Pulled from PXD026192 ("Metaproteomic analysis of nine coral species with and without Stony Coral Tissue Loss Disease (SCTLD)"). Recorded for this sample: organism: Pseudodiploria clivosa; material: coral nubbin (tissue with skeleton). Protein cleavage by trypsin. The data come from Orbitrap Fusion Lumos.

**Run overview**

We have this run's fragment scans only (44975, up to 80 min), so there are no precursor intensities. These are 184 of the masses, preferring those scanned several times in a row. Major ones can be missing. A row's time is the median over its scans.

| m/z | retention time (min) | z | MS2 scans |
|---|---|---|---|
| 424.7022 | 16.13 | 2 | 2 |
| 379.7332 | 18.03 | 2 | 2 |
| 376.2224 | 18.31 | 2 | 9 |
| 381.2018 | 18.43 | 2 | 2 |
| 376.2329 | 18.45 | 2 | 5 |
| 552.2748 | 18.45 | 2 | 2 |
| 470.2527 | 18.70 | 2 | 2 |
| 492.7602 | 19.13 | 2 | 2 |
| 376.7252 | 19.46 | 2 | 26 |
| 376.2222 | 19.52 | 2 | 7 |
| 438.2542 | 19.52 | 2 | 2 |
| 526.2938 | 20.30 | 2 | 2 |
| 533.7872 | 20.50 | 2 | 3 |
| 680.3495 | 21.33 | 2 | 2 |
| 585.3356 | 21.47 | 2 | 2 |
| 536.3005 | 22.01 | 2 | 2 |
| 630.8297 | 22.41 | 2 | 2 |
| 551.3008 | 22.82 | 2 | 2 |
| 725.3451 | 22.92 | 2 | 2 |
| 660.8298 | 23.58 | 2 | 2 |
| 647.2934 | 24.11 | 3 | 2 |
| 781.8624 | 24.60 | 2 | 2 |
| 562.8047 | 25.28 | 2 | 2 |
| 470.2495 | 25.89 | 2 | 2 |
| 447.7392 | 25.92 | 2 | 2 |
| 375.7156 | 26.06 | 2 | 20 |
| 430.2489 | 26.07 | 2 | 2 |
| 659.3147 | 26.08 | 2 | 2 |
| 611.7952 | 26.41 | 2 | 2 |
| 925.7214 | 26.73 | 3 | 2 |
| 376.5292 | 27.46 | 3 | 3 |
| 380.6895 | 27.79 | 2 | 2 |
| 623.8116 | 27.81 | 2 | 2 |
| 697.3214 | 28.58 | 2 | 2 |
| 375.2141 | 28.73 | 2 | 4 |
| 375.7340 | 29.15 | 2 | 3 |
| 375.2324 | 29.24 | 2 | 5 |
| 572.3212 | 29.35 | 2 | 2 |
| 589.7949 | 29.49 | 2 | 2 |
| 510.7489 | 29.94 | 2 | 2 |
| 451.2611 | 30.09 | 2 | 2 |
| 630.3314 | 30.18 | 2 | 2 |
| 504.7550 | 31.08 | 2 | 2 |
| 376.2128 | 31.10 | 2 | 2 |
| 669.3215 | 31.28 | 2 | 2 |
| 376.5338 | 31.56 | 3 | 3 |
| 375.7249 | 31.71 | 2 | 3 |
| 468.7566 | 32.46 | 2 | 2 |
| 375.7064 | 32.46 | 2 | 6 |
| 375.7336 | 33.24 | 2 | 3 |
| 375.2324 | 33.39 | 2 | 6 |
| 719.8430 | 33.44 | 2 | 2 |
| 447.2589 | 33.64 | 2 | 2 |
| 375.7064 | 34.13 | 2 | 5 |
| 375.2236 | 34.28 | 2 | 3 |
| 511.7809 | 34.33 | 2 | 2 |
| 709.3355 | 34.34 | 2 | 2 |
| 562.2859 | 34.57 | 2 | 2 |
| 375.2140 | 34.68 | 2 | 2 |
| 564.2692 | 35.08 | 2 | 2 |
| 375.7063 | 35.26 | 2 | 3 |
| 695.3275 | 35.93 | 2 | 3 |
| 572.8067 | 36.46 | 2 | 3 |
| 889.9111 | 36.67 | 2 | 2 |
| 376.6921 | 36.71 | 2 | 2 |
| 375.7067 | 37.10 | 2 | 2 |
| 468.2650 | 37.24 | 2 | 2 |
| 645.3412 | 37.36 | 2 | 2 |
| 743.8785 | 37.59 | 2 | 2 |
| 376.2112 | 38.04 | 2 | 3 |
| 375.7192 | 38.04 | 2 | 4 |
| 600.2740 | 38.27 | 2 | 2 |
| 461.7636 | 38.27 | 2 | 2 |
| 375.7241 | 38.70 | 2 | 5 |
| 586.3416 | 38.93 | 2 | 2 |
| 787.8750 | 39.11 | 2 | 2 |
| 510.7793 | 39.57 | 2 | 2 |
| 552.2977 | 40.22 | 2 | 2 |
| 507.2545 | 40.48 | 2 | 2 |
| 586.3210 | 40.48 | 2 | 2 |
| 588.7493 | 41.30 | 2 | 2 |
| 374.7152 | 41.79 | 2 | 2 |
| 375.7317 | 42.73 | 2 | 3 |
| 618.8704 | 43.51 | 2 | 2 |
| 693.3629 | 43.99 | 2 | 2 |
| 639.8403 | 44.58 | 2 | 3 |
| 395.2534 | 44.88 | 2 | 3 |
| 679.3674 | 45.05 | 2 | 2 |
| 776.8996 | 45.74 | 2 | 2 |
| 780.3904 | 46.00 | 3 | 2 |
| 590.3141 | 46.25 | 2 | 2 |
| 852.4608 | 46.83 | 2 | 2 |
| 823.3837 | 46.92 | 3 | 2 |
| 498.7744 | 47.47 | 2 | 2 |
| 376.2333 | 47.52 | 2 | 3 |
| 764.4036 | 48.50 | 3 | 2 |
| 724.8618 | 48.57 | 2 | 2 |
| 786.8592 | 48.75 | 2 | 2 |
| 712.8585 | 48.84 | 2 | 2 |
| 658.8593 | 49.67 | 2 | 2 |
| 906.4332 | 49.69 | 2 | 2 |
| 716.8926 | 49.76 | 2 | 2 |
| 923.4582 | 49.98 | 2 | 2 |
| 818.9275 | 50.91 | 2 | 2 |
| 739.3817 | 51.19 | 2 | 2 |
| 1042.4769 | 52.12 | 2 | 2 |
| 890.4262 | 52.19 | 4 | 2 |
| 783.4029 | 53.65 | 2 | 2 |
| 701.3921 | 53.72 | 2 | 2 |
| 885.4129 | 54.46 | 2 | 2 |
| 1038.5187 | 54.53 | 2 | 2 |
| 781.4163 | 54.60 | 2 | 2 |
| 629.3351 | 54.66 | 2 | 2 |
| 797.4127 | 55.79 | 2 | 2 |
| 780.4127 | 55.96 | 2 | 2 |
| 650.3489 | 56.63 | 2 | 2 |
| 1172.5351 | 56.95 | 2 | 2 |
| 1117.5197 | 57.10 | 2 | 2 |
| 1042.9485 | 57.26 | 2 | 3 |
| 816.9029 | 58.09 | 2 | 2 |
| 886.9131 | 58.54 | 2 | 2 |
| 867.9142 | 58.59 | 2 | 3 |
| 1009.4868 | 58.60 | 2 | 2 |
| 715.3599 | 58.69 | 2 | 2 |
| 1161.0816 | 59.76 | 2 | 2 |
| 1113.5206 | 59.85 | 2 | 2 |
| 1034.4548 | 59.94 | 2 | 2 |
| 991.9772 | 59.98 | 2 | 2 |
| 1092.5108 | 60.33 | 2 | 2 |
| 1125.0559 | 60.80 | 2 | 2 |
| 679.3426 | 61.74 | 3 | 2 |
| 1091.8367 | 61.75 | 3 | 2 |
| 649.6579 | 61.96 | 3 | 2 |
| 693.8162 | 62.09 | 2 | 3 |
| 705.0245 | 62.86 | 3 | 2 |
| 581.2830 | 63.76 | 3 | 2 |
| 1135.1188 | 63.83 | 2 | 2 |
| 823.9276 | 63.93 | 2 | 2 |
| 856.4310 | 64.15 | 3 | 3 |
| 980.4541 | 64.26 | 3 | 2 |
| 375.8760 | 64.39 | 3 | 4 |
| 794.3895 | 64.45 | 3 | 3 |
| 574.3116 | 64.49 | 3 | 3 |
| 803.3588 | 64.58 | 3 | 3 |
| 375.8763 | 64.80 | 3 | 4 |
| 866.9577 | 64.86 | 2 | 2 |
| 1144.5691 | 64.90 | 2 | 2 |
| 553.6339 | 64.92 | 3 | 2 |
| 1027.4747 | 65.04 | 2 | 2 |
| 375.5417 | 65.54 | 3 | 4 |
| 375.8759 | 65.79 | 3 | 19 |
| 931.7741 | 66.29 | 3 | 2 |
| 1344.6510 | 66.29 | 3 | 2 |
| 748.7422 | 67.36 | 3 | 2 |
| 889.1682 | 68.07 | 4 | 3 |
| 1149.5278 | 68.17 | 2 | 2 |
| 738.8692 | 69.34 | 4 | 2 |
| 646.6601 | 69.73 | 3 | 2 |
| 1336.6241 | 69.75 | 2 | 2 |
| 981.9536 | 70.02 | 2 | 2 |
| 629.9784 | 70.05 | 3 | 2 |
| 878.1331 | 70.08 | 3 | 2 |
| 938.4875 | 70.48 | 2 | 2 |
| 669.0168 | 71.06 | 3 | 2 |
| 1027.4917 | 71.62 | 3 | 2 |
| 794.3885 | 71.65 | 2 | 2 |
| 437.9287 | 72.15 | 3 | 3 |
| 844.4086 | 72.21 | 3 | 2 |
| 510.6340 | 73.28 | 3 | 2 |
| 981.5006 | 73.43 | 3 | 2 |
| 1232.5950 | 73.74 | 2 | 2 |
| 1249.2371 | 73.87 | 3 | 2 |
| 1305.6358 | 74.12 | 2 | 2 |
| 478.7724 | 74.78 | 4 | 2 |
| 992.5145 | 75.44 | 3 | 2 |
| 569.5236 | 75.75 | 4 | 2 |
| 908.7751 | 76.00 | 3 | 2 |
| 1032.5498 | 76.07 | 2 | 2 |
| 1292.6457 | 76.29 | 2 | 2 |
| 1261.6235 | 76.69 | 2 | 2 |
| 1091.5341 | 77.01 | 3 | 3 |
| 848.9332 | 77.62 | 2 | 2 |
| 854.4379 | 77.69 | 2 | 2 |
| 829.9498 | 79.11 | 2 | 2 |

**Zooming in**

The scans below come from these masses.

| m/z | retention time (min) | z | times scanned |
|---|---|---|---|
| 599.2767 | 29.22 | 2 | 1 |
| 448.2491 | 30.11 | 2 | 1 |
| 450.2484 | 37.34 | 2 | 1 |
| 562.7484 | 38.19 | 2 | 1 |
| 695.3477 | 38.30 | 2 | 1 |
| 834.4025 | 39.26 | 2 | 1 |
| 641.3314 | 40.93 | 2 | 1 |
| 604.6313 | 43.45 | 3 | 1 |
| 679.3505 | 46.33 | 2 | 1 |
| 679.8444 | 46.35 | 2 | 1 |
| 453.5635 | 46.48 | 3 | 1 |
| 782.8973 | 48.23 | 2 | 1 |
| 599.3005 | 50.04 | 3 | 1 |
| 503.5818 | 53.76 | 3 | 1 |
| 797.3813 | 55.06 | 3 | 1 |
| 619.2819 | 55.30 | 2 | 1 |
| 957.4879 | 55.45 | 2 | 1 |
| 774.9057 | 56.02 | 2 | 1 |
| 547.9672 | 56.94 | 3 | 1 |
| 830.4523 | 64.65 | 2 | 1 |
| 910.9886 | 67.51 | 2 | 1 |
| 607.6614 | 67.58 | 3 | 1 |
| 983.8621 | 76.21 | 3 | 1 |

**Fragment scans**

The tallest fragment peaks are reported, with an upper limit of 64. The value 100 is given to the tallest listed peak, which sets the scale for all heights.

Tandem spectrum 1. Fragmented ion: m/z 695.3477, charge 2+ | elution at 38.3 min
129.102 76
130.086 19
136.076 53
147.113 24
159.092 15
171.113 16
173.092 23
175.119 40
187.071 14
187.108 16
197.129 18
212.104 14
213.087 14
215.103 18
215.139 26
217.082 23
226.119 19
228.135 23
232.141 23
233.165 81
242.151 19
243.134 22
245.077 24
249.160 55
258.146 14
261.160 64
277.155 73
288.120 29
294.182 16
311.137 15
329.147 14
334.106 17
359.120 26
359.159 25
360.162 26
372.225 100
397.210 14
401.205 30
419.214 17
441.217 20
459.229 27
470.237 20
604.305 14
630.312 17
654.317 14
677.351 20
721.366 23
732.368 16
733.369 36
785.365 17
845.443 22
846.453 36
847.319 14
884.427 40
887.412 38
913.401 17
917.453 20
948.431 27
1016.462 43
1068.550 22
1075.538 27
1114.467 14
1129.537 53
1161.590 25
Possible sequences:
1) FLLEEQEEPGAK [99%]
Peak assignments: 147.113 is y1 +K, 372.225 is y4 +PGA, 630.312 is y6 +EE, 887.412 is y8 +EQ, 1016.462 is y9 +E, 1129.537 is y10 +L, 261.160 is b2 +FL, 129.102 is y1-18, 130.086 is y1-17, 258.146 is y3-17, 233.165 is a2, 226.119 is internal PGA

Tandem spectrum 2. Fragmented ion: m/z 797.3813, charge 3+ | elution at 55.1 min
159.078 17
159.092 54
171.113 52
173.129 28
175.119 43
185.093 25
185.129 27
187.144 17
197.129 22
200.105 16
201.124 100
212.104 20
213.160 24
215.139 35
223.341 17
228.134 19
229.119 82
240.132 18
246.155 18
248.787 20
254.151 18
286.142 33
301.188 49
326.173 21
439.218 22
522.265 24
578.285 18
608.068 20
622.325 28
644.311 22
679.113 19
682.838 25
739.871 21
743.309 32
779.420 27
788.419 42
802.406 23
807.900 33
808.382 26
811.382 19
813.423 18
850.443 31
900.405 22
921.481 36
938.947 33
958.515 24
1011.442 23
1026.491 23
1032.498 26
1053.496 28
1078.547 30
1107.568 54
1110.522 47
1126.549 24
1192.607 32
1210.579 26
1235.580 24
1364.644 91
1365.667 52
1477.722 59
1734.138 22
Possible sequences:
1) GIDDLDFHIGDEAIDKPGYATK [45%]
2) something else [55%]
Peak assignments: 1192.607 is y11, 1364.644 is y13 +GD, 682.838 is y13(2+), 807.900 is y15(2+) +HI, 938.947 is y17(2+) +DF, 1110.522 is y20(2+) +DDL, 171.113 is b2 +GI, 286.142 is b3 +D, 1026.491 is b9, 301.188 is y3-18, 522.265 is y5-17

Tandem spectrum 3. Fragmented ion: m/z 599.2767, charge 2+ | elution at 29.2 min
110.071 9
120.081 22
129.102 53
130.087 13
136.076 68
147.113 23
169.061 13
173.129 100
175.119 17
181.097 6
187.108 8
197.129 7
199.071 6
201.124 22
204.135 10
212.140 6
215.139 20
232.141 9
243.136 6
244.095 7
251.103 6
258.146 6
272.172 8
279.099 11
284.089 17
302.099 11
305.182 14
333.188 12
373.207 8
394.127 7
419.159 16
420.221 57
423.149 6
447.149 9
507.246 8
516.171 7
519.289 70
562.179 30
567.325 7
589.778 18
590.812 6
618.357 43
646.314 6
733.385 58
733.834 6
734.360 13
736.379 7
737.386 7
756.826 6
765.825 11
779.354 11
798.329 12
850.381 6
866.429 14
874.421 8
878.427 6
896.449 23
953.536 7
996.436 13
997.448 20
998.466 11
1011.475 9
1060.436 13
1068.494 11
Possible sequences:
1) EGDYDVVSGTR [99%]
Peak assignments: 175.119 is y1 +R, 333.188 is y3 +GT, 420.221 is y4 +S, 519.289 is y5 +V, 618.357 is y6 +V, 733.385 is y7 +D, 896.449 is y8 +Y, 1011.475 is y9 +D, 1068.494 is y10 +G, 302.099 is b3 +EGD, 169.061 is b2-18, 284.089 is b3-18, 447.149 is b4-18, 562.179 is b5-18, 187.108 is internal VS, 251.103 is internal DY-28, 279.099 is internal DY, 394.127 is internal DYD, 136.076 is immonium Y

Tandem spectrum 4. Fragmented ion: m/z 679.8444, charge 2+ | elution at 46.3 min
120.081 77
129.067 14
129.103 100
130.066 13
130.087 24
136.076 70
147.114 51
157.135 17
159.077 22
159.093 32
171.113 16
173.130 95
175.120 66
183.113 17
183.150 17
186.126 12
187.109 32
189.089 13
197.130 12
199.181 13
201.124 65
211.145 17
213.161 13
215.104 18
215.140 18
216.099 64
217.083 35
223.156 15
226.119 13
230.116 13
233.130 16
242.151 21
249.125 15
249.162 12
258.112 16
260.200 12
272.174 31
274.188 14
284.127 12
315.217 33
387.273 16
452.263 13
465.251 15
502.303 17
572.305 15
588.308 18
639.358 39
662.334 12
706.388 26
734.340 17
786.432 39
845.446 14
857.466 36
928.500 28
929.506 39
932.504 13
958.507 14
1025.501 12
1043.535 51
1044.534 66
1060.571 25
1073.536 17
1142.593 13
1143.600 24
Possible sequences:
1) TNVDAAFHN(deam)LVR picked at isotope +1 [70%]
2) TN(deam)VDAAFHN(deam)LVR [15%]
3) something else [15%]
The 1 Da shift has two readings: isotope or deamidation.
Peak assignments (best match): 175.120 is y1 +R, 274.188 is y2 +V, 387.273 is y3 +L, 502.303 is y4 +N(deam), 639.358 is y5 +H, 786.432 is y6 +F, 857.466 is y7 +A, 928.500 is y8 +A, 1043.535 is y9 +D, 1142.593 is y10 +V, 216.099 is b2 +TN, 1025.501 is y9-18, 258.112 is internal DAA, 465.251 is internal HN(deam)LV, 120.081 is immonium F, 929.506 is y8 isotope, 1044.534 is y9 isotope, 1143.600 is y10 isotope

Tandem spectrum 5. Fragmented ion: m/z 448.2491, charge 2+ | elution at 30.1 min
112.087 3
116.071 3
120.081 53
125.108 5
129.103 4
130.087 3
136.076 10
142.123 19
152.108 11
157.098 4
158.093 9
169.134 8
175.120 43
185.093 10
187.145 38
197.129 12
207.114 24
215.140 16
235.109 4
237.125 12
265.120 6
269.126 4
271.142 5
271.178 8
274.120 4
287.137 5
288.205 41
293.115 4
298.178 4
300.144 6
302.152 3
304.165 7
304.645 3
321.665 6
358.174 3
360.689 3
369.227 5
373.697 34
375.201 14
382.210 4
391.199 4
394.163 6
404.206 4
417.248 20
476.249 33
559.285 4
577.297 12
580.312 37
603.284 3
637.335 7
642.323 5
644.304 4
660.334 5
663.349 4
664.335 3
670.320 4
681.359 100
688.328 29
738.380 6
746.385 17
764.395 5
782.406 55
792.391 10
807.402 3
Possible sequences:
1) LTTYELR [98%]
Peak assignments: 175.120 is y1 +R, 288.205 is y2 +L, 417.248 is y3 +E, 580.312 is y4 +Y, 681.359 is y5 +T, 782.406 is y6 +T, 215.140 is b2 +LT, 158.093 is y1-17, 271.178 is y2-17, 663.349 is y5-18, 664.335 is y5-17, 764.395 is y6-18, 197.129 is b2-18, 298.178 is b3-18, 187.145 is a2, 237.125 is internal TY-28, 265.120 is internal TY, 293.115 is internal YE, 394.163 is internal TYE, 112.087 is immonium R-17, 136.076 is immonium Y

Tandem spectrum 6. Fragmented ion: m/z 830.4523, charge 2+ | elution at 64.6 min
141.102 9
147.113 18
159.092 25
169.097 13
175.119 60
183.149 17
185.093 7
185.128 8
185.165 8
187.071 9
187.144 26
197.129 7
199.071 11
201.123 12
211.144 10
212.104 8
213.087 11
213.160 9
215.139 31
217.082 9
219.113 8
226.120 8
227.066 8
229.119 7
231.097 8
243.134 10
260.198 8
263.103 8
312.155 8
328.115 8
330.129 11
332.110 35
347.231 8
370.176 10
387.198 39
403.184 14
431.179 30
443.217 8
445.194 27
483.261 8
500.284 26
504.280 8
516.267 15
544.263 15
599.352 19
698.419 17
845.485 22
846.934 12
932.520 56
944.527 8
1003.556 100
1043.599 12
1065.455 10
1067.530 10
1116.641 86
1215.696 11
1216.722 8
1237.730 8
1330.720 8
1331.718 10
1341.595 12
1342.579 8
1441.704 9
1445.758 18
Possible sequences:
1) ITDDVIASFVVLPN(deam)R [98%]
Peak assignments: 175.119 is y1 +R, 387.198 is y3 +PN(deam), 500.284 is y4 +L, 599.352 is y5 +V, 698.419 is y6 +V, 845.485 is y7 +F, 932.520 is y8 +S, 1003.556 is y9 +A, 1116.641 is y10 +I, 1445.758 is y13 +DDV, 215.139 is b2 +IT, 445.194 is b4 +DD, 544.263 is b5 +V, 370.176 is y3-17, 483.261 is y4-17, 197.129 is b2-18, 312.155 is b3-18, 187.144 is a2, 516.267 is a5, 183.149 is internal LP-28, 185.093 is internal PN(deam)-28, 185.128 is internal IA, 185.165 is internal VI-28, 199.071 is internal TD-18, 211.144 is internal LP, 213.087 is internal PN(deam), 213.160 is internal VI, 217.082 is internal TD, 330.129 is internal DDV, 332.110 is internal TDD, 431.179 is internal TDDV, 443.217 is internal DDVI

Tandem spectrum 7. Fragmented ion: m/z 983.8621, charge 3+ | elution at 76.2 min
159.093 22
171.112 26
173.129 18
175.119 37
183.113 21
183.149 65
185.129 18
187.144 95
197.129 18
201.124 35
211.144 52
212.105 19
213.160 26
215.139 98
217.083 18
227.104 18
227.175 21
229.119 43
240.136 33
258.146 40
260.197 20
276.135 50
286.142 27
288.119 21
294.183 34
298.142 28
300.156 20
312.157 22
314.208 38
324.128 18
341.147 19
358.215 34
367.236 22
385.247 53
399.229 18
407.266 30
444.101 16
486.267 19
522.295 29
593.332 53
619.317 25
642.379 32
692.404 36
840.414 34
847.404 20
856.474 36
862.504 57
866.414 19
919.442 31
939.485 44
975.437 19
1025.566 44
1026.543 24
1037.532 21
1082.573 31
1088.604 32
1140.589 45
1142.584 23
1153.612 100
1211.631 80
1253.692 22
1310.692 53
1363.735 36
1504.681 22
Possible sequences:
1) TIVAIN(deam)KDPEAPIFQVADYGIVADLFK picked at isotope +1 [85%]
2) something else [15%]
Peak assignments: 294.183 is y2 +FK, 407.266 is y3 +L, 522.295 is y4 +D, 593.332 is y5 +A, 692.404 is y6 +V, 862.504 is y8 +GI, 1025.566 is y9 +Y, 1140.589 is y10 +D, 1211.631 is y11 +A, 1310.692 is y12 +V, 215.139 is b2 +TI, 314.208 is b3 +V, 385.247 is b4 +A, 856.474 is b8, 1082.573 is b10 +PE, 1153.612 is b11 +A, 1363.735 is b13 +PI, 197.129 is b2-18, 367.236 is b4-18, 187.144 is a2, 171.112 is internal VA, 183.149 is internal PI-28, 185.129 is internal AI, 201.124 is internal IN(deam)-28, 211.144 is internal PI, 213.160 is internal IV, 227.104 is internal PE, 229.119 is internal IN(deam), 276.135 is internal FQ, 286.142 is internal VAD, 298.142 is internal PEA, 300.156 is internal AIN(deam), 358.215 is internal PIF

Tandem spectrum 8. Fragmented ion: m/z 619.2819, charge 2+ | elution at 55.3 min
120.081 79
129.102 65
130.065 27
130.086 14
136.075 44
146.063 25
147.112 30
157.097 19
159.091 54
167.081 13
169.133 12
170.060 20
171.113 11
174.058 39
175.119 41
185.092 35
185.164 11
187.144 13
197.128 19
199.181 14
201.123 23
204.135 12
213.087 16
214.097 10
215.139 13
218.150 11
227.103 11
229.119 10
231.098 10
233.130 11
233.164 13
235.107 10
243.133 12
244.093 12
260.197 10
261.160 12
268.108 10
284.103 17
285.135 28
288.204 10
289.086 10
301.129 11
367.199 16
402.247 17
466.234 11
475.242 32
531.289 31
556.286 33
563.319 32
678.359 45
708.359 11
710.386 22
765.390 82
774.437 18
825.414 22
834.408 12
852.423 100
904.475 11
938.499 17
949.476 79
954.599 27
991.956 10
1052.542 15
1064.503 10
Possible sequences:
1) (ac)-MDPSSFENIR [99%]
Peak assignments: 175.119 is y1 +R, 288.204 is y2 +I, 402.247 is y3 +N, 531.289 is y4 +E, 678.359 is y5 +F, 765.390 is y6 +S, 852.423 is y7 +S, 949.476 is y8 +P, 475.242 is y8(2+), 1064.503 is y9 +D, 174.058 is b1 +(ac)-M, 289.086 is b2 +D, 834.408 is y7-18, 466.234 is y8-18(2+), 146.063 is a1, 157.097 is internal PS-28, 167.081 is internal PS-18, 185.092 is internal PS, 213.087 is internal DP, 235.107 is internal SF, 244.093 is internal EN, 120.081 is immonium F

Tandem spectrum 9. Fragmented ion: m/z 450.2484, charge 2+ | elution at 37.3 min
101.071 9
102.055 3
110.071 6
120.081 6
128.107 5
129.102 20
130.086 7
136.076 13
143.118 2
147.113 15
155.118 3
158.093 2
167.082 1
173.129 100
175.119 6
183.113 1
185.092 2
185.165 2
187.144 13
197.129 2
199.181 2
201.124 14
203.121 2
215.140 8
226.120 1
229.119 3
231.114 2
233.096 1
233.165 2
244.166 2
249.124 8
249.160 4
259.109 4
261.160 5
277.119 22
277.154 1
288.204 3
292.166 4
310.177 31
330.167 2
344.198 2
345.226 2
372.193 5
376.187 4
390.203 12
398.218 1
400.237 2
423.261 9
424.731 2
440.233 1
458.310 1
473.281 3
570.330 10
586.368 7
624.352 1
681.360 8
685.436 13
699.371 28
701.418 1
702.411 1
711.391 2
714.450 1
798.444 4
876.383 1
Possible sequences:
1) TVEFLYK [99%]
Peak assignments: 147.113 is y1 +K, 310.177 is y2 +Y, 423.261 is y3 +L, 570.330 is y4 +F, 699.371 is y5 +E, 798.444 is y6 +V, 201.124 is b2 +TV, 330.167 is b3 +E, 129.102 is y1-18, 130.086 is y1-17, 292.166 is y2-18, 277.154 is y4-17(2+), 681.360 is y5-18, 183.113 is b2-18, 173.129 is a2, 229.119 is internal VE, 233.165 is internal FL-28, 249.124 is internal EF-28, 259.109 is internal EF-18, 261.160 is internal FL, 277.119 is internal EF, 372.193 is internal EFL-18, 376.187 is internal VEF, 390.203 is internal EFL, 102.055 is immonium E, 120.081 is immonium F, 136.076 is immonium Y

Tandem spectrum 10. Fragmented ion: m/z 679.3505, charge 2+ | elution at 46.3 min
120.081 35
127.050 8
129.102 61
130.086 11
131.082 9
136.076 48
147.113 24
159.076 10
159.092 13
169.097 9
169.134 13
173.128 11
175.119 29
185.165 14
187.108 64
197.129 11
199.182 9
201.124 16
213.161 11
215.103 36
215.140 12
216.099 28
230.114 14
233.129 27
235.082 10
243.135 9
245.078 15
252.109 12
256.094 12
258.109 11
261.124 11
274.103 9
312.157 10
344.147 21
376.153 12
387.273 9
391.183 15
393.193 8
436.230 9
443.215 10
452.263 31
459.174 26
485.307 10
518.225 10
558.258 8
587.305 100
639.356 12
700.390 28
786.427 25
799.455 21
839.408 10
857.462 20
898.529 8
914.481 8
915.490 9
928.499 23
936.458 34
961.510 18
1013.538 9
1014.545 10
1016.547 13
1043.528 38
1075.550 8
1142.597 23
Possible sequences:
1) TNVDAAFHN(deam)LVR [98%]
Peak assignments: 175.119 is y1 +R, 387.273 is y3 +LV, 639.356 is y5 +HN(deam), 786.427 is y6 +F, 857.462 is y7 +A, 928.499 is y8 +A, 1043.528 is y9 +D, 1142.597 is y10 +V, 216.099 is b2 +TN, 258.109 is internal DAA, 120.081 is immonium F

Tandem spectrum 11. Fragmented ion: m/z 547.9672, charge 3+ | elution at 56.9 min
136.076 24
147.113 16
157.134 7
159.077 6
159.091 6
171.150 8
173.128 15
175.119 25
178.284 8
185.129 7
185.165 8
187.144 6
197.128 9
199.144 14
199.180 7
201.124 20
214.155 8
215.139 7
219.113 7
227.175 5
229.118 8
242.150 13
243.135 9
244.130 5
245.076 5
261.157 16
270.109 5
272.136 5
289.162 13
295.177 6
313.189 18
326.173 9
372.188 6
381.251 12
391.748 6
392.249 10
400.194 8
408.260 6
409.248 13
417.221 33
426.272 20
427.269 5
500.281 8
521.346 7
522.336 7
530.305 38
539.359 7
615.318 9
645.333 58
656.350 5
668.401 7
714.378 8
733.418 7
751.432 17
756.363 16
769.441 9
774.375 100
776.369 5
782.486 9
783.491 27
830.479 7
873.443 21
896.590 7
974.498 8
Possible sequences:
1) QIAILETVEDIQNR [99%]
Peak assignments: 175.119 is y1 +R, 289.162 is y2 +N, 417.221 is y3 +Q, 530.305 is y4 +I, 645.333 is y5 +D, 774.375 is y6 +E, 873.443 is y7 +V, 974.498 is y8 +T, 242.150 is b2 +QI, 313.189 is b3 +A, 426.272 is b4 +I, 539.359 is b5 +L, 668.401 is b6 +E, 769.441 is b7 +T, 272.136 is y2-17, 400.194 is y3-17, 756.363 is y6-18, 656.350 is y11-18(2+), 295.177 is b3-18, 408.260 is b4-18, 409.248 is b4-17, 521.346 is b5-18, 751.432 is b7-18, 214.155 is a2, 157.134 is internal IA-28, 173.128 is internal TV-28, 185.129 is internal IA, 199.180 is internal IL-28, 201.124 is internal TV, 215.139 is internal LE-28, 227.175 is internal IL, 229.118 is internal VE, 243.135 is internal LE, 245.076 is internal ED

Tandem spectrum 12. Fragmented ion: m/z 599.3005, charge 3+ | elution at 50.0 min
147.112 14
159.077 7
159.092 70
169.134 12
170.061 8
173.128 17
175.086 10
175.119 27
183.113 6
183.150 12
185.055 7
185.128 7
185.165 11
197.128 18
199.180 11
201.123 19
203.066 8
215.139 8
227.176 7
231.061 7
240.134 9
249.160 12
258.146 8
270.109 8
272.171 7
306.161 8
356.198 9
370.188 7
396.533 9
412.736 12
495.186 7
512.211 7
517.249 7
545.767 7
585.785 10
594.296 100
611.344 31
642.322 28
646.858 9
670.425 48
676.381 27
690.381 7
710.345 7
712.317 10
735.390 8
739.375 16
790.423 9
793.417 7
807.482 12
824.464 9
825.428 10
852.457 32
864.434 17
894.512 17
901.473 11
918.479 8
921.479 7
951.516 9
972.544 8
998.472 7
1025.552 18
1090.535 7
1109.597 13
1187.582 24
Possible sequences:
1) DDWSAPVMSHPLLATR [99%]
Peak assignments: 175.119 is y1 +R, 670.425 is y6, 807.482 is y7 +H, 894.512 is y8 +S, 1025.552 is y9 +M, 611.344 is y11(2+) +PV, 646.858 is y12(2+) +A, 690.381 is y13(2+) +S, 231.061 is b2 +DD, 203.066 is a2, 159.092 is immonium W

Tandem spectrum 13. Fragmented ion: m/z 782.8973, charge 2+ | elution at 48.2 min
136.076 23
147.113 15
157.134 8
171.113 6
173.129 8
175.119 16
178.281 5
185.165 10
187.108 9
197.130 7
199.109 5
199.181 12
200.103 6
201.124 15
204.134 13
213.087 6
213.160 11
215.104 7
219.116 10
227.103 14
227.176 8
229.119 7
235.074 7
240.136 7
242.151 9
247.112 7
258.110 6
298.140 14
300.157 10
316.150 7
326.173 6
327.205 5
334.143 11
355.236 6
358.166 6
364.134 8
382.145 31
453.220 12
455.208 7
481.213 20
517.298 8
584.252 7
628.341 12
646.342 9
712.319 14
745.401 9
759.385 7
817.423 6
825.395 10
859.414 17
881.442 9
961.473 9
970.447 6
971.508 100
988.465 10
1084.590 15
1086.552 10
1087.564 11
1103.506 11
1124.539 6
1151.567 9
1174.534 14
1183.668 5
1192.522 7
Possible sequences:
1) FSM(ox)VIPEVEEQLK [90%]
Peak assignments: 147.113 is y1 +K, 517.298 is y4 +EQL, 646.342 is y5 +E, 745.401 is y6 +V, 971.508 is y8 +PE, 1084.590 is y9 +I, 1183.668 is y10 +V, 382.145 is b3 +FSM(ox), 481.213 is b4 +V, 628.341 is y5-18, 364.134 is b3-18, 453.220 is a4, 326.173 is internal PEV, 334.143 is internal SM(ox)V, 712.319 is internal PEVEEQ

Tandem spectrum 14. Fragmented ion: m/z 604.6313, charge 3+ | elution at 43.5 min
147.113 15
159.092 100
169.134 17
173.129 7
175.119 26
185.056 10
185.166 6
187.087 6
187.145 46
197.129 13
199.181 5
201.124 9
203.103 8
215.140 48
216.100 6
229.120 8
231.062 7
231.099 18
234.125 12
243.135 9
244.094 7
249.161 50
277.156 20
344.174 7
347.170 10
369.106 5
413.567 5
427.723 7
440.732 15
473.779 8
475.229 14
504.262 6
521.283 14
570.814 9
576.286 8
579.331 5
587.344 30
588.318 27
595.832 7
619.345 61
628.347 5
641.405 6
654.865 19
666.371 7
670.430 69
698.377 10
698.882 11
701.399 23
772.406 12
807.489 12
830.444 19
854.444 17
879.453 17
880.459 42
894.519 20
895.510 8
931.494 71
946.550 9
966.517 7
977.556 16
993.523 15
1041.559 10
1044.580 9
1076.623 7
Relative to scan 12, the neutral mass is about 15.99 Da heavier. Recurring here: scan 12's b2, y1, y6, y7 and y8. Shifted by that mass, divided by the ion's charge: that scan's y9 to 1041.559, y11(2+) to 619.345, y12(2+) to 654.865, y13(2+) to 698.377.
Possible sequences:
1) DDWSAPVM(ox)SHPLLATR [99%]
Peak assignments: 175.119 is y1 +R, 670.430 is y6, 807.489 is y7 +H, 894.519 is y8 +S, 1041.559 is y9 +M(ox), 521.283 is y9(2+), 570.814 is y10(2+) +V, 619.345 is y11(2+) +P, 654.865 is y12(2+) +A, 698.377 is y13(2+) +S, 231.062 is b2 +DD, 977.556 is y9-64, 1076.623 is y10-64, 587.344 is y11-64(2+), 159.092 is immonium W, 698.882 is y13(2+) isotope

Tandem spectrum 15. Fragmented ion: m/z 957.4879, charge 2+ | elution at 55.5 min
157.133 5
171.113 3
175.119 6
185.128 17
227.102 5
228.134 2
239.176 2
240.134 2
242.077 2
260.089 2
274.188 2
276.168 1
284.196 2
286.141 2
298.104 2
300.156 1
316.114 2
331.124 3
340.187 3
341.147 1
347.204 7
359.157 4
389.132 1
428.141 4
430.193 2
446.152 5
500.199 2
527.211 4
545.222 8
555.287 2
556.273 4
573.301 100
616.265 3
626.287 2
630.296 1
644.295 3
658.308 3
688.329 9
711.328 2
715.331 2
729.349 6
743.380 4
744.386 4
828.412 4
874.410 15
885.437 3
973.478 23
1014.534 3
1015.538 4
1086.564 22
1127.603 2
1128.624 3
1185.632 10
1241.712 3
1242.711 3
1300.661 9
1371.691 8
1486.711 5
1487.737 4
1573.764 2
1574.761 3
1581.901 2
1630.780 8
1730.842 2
Possible sequences:
1) IAVGSDADVIVWDPEATR [99%]
Peak assignments: 175.119 is y1 +R, 276.168 is y2 +T, 347.204 is y3 +A, 573.301 is y5 +PE, 688.329 is y6 +D, 874.410 is y7 +W, 973.478 is y8 +V, 1086.564 is y9 +I, 1185.632 is y10 +V, 1300.661 is y11 +D, 1371.691 is y12 +A, 1486.711 is y13 +D, 1573.764 is y14 +S, 1630.780 is y15 +G, 185.128 is b2 +IA, 284.196 is b3 +V, 729.349 is b8, 828.412 is b9 +V, 555.287 is y5-18, 556.273 is y5-17, 711.328 is b8-18, 157.133 is a2, 171.113 is internal AV, 227.102 is internal PE, 228.134 is internal AVG, 242.077 is internal GSD-18, 260.089 is internal GSD, 286.141 is internal ADV, 331.124 is internal GSDA, 359.157 is internal VGSD, 389.132 is internal SDAD, 1574.761 is y14 isotope

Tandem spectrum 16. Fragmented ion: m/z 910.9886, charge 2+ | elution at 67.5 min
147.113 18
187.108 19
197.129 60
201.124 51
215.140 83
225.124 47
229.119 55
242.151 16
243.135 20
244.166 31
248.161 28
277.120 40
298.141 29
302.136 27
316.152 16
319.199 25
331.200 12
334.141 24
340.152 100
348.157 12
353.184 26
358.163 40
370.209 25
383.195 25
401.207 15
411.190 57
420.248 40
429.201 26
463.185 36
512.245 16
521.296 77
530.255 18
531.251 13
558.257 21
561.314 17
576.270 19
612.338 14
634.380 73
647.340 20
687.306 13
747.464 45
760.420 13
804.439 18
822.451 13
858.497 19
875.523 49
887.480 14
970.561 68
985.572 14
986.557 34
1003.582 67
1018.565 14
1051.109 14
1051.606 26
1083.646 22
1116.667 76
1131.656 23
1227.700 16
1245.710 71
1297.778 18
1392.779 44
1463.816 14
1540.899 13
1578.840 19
Possible sequences:
1) EIDAFELQQILTTATK [99%]
Peak assignments: 147.113 is y1 +K, 248.161 is y2 +T, 319.199 is y3 +A, 420.248 is y4 +T, 521.296 is y5 +T, 634.380 is y6 +L, 747.464 is y7 +I, 875.523 is y8 +Q, 1003.582 is y9 +Q, 1116.667 is y10 +L, 1245.710 is y11 +E, 1392.779 is y12 +F, 1463.816 is y13 +A, 1578.840 is y14 +D, 243.135 is b2 +EI, 358.163 is b3 +D, 429.201 is b4 +A, 576.270 is b5 +F, 858.497 is y8-17, 985.572 is y9-18, 986.557 is y9-17, 1227.700 is y11-18, 225.124 is b2-18, 340.152 is b3-18, 411.190 is b4-18, 558.257 is b5-18, 687.306 is b6-18, 215.140 is a2, 401.207 is a4, 201.124 is internal ID-28, 229.119 is internal ID, 242.151 is internal LQ, 277.120 is internal FE, 334.141 is internal DAF, 348.157 is internal AFE, 370.209 is internal LQQ, 463.185 is internal DAFE

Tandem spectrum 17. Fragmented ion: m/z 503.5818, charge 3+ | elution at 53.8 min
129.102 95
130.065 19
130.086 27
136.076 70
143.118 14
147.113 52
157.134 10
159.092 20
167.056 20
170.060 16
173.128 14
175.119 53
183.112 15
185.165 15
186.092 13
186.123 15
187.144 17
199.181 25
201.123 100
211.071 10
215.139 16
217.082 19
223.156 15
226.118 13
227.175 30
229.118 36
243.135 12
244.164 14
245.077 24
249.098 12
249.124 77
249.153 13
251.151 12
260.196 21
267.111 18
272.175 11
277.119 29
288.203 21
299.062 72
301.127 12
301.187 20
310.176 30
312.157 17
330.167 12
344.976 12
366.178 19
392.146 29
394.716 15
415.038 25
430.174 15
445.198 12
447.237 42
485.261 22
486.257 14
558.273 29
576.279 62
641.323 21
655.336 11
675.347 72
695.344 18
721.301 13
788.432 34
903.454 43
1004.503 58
Possible sequences:
1) FEDLTDLVEHYK [99%]
Peak assignments: 147.113 is y1 +K, 310.176 is y2 +Y, 447.237 is y3 +H, 576.279 is y4 +E, 675.347 is y5 +V, 788.432 is y6 +L, 394.716 is y6(2+), 903.454 is y7 +D, 1004.503 is y8 +T, 277.119 is b2 +FE, 392.146 is b3 +D, 721.301 is b6 +LTD, 129.102 is y1-18, 130.086 is y1-17, 558.273 is y4-18, 249.124 is a2, 312.157 is internal DLT-18, 330.167 is internal DLT, 366.178 is internal VEH, 430.174 is internal EHY, 136.076 is immonium Y

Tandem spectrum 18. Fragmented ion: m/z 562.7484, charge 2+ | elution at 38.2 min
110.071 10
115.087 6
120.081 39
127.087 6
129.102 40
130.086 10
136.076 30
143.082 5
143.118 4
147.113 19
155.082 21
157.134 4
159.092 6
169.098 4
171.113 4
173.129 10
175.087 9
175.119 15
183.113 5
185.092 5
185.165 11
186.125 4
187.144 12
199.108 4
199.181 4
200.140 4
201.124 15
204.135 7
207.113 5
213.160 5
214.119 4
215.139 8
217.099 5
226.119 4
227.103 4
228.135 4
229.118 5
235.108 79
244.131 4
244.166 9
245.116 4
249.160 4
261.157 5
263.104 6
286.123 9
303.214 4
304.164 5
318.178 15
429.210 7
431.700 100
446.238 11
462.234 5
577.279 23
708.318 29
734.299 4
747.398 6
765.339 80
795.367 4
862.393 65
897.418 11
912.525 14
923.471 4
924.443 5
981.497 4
Possible sequences:
1) DFPGMMQGGGK [99%]
Peak assignments: 147.113 is y1 +K, 204.135 is y2 +G, 261.157 is y3 +G, 318.178 is y4 +G, 446.238 is y5 +Q, 577.279 is y6 +M, 708.318 is y7 +M, 765.339 is y8 +G, 862.393 is y9 +P, 431.700 is y9(2+), 263.104 is b2 +DF, 129.102 is y1-18, 130.086 is y1-17, 186.125 is y2-18, 244.131 is y3-17, 429.210 is y5-17, 235.108 is a2, 127.087 is internal PG-28, 155.082 is internal PG, 286.123 is internal PGM, 120.081 is immonium F

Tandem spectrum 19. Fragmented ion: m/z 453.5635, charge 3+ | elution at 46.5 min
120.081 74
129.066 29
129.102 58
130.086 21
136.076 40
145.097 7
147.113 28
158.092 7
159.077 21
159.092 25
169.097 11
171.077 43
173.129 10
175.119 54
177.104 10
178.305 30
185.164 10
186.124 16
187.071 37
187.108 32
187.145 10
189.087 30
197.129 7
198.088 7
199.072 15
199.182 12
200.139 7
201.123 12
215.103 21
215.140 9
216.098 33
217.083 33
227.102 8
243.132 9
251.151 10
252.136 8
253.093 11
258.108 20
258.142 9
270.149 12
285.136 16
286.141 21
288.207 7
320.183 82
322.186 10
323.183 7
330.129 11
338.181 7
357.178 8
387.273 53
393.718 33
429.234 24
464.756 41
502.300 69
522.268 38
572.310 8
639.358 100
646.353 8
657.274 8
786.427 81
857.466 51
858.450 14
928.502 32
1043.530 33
Compared with scan 10, the neutral mass is about 0.98 Da heavier. Shared peaks include scan 10's y1, y3, y5, y6, y7, y8 and y9. Moved by the same mass: that scan's b2 to 217.083.
Possible sequences:
1) TN(deam)VDAAFHN(deam)LVR [75%]
2) TNVDAAFHN(deam)LVR picked at isotope +1 [15%]
The 1 Da shift has two readings: isotope or deamidation.
Peak assignments (best match): 175.119 is y1 +R, 387.273 is y3 +LV, 502.300 is y4 +N(deam), 639.358 is y5 +H, 320.183 is y5(2+), 786.427 is y6 +F, 393.718 is y6(2+), 857.466 is y7 +A, 429.234 is y7(2+), 928.502 is y8 +A, 464.756 is y8(2+), 1043.530 is y9 +D, 522.268 is y9(2+), 217.083 is b2 +TN(deam), 158.092 is y1-17, 199.072 is b2-18, 189.087 is a2, 159.077 is internal DA-28, 187.071 is internal DA, 187.108 is internal N(deam)V-28, 215.103 is internal N(deam)V, 253.093 is internal HN(deam), 258.108 is internal DAA, 285.136 is internal FH, 286.141 is internal VDA, 330.129 is internal N(deam)VD, 357.178 is internal VDAA, 120.081 is immonium F

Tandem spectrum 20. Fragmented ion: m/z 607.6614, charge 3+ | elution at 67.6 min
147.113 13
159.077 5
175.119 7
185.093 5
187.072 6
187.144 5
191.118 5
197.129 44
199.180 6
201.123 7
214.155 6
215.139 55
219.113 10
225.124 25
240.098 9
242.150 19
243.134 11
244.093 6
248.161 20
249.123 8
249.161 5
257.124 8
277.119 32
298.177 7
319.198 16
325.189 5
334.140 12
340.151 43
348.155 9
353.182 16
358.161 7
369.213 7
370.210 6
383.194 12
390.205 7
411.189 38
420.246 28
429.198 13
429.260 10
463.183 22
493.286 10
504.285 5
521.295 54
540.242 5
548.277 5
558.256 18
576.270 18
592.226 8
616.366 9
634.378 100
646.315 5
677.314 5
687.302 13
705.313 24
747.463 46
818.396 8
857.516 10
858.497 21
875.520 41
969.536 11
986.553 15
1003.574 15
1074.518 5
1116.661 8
Same neutral mass as scan 16, in a different charge state and at about the same time. Recurring here: that scan's y3, y4, y5, y6, y7, y8, y9 and y10.
Possible sequences:
1) EIDAFELQQILTTATK [99%]
Peak assignments: 147.113 is y1 +K, 248.161 is y2 +T, 319.198 is y3 +A, 420.246 is y4 +T, 521.295 is y5 +T, 634.378 is y6 +L, 747.463 is y7 +I, 875.520 is y8 +Q, 1003.574 is y9 +Q, 1116.661 is y10 +L, 243.134 is b2 +EI, 358.161 is b3 +D, 429.198 is b4 +A, 576.270 is b5 +F, 705.313 is b6 +E, 818.396 is b7 +L, 1074.518 is b9 +QQ, 616.366 is y6-18, 857.516 is y8-18, 858.497 is y8-17, 429.260 is y8-18(2+), 986.553 is y9-17, 493.286 is y9-18(2+), 225.124 is b2-18, 340.151 is b3-18, 411.189 is b4-18, 558.256 is b5-18, 687.302 is b6-18, 215.139 is a2, 548.277 is a5, 677.314 is a6, 159.077 is internal DA-28, 187.072 is internal DA, 191.118 is internal AF-28, 214.155 is internal LQ-28, 219.113 is internal AF, 242.150 is internal LQ, 249.123 is internal FE-28, 257.124 is internal QQ, 277.119 is internal FE, 334.140 is internal DAF, 348.155 is internal AFE, 370.210 is internal LQQ, 390.205 is internal FEL, 463.183 is internal DAFE

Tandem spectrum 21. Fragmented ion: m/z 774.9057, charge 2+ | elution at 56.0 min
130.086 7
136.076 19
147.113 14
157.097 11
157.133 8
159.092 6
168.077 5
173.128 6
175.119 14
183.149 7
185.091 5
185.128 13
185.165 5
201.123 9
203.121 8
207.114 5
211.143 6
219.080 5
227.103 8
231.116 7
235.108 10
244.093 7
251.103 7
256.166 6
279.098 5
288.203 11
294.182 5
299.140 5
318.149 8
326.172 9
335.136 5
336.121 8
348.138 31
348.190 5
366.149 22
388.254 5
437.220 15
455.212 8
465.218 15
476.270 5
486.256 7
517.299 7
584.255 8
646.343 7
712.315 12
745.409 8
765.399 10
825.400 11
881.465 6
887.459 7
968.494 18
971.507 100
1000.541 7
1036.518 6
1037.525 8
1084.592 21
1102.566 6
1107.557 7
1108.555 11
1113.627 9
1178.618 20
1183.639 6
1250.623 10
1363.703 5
Against scan 13, the neutral mass is about 15.98 Da lighter. The peaks in common include scan 13's y1, y4, y5, y6, y8 and y9. Moved by the same mass: that scan's b4 to 465.218.
Possible sequences:
1) FSMVIPEVEEQLK [99%]
Peak assignments: 147.113 is y1 +K, 388.254 is y3 +QL, 517.299 is y4 +E, 646.343 is y5 +E, 745.409 is y6 +V, 971.507 is y8 +PE, 486.256 is y8(2+), 1084.592 is y9 +I, 235.108 is b2 +FS, 366.149 is b3 +M, 465.218 is b4 +V, 130.086 is y1-17, 348.138 is b3-18, 207.114 is a2, 437.220 is a4, 318.149 is internal SMV, 326.172 is internal PEV, 455.212 is internal PEVE, 584.255 is internal PEVEE, 712.315 is internal PEVEEQ

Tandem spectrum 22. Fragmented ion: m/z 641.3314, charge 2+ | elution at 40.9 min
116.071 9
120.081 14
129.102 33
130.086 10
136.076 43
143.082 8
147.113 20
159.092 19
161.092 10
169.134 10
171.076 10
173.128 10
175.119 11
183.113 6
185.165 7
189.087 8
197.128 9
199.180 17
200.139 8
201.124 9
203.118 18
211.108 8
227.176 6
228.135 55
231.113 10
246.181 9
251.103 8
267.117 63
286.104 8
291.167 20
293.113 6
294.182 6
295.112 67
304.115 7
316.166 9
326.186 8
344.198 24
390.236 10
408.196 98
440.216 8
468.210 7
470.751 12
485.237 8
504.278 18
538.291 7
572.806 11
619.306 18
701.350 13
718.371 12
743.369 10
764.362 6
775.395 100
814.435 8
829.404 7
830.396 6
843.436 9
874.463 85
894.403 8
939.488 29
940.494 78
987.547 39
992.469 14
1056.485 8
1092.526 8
Possible sequences:
1) M(ox)FLVGVDNVGSK [99%]
Peak assignments: 147.113 is y1 +K, 291.167 is y3 +GS, 390.236 is y4 +V, 504.278 is y5 +N, 619.306 is y6 +D, 718.371 is y7 +V, 775.395 is y8 +G, 874.463 is y9 +V, 987.547 is y10 +L, 295.112 is b2 +M(ox)F, 408.196 is b3 +L, 129.102 is y1-18, 130.086 is y1-17, 701.350 is y7-17, 231.113 is b2-64, 344.198 is b3-64, 267.117 is a2, 120.081 is immonium F

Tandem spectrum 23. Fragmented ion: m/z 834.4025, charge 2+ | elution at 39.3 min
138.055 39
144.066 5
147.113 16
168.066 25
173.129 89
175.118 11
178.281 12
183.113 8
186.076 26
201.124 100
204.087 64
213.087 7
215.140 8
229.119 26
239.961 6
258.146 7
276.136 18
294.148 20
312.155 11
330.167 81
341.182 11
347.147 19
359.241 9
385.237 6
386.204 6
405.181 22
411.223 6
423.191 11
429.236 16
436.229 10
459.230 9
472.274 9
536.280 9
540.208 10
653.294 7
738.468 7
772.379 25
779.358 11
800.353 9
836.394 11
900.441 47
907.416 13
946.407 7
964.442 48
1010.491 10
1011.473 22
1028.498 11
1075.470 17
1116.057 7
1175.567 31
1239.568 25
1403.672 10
Possible sequences:
1) TVEVFQGAGNEIEM(ox)K [99%]
Peak assignments: 147.113 is y1 +K, 294.148 is y2 +M(ox), 423.191 is y3 +E, 536.280 is y4 +I, 779.358 is y6 +NE, 907.416 is y8 +AG, 964.442 is y9 +G, 1239.568 is y11 +FQ, 201.124 is b2 +TV, 330.167 is b3 +E, 429.236 is b4 +V, 276.136 is y2-18, 405.181 is y3-18, 472.274 is y4-64, 772.379 is y7-64, 900.441 is y9-64, 1028.498 is y10-64, 1075.470 is y10-17, 1175.567 is y11-64, 183.113 is b2-18, 312.155 is b3-18, 411.223 is b4-18, 173.129 is a2, 229.119 is internal VE

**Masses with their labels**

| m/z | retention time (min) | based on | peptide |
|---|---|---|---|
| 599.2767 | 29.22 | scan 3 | EGDYDVVSGTR |
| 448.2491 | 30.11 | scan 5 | LTTYELR |
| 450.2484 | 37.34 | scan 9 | TVEFLYK |
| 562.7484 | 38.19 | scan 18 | DFPGMMQGGGK |
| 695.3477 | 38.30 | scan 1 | FLLEEQEEPGAK |
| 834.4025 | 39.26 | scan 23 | TVEVFQGAGNEIEM(ox)K |
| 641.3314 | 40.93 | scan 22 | M(ox)FLVGVDNVGSK |
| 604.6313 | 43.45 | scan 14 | DDWSAPVM(ox)SHPLLATR |
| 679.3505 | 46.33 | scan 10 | TNVDAAFHN(deam)LVR |
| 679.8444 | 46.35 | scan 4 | TNVDAAFHN(deam)LVR picked at isotope +1 (uncertain) |
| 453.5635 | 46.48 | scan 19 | TN(deam)VDAAFHN(deam)LVR (uncertain) |
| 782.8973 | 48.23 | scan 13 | FSM(ox)VIPEVEEQLK |
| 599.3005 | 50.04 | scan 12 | DDWSAPVMSHPLLATR |
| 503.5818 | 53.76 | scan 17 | FEDLTDLVEHYK |
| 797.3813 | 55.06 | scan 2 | GIDDLDFHIGDEAIDKPGYATK (only a guess) |
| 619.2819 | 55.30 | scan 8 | (ac)-MDPSSFENIR |
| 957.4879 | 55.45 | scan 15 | IAVGSDADVIVWDPEATR |
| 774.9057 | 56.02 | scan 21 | FSMVIPEVEEQLK |
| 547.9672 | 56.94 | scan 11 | QIAILETVEDIQNR |
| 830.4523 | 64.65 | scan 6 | ITDDVIASFVVLPN(deam)R |
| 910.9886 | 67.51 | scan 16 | EIDAFELQQILTTATK |
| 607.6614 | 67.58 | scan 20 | EIDAFELQQILTTATK |
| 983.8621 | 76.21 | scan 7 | TIVAIN(deam)KDPEAPIFQVADYGIVADLFK picked at isotope +1 |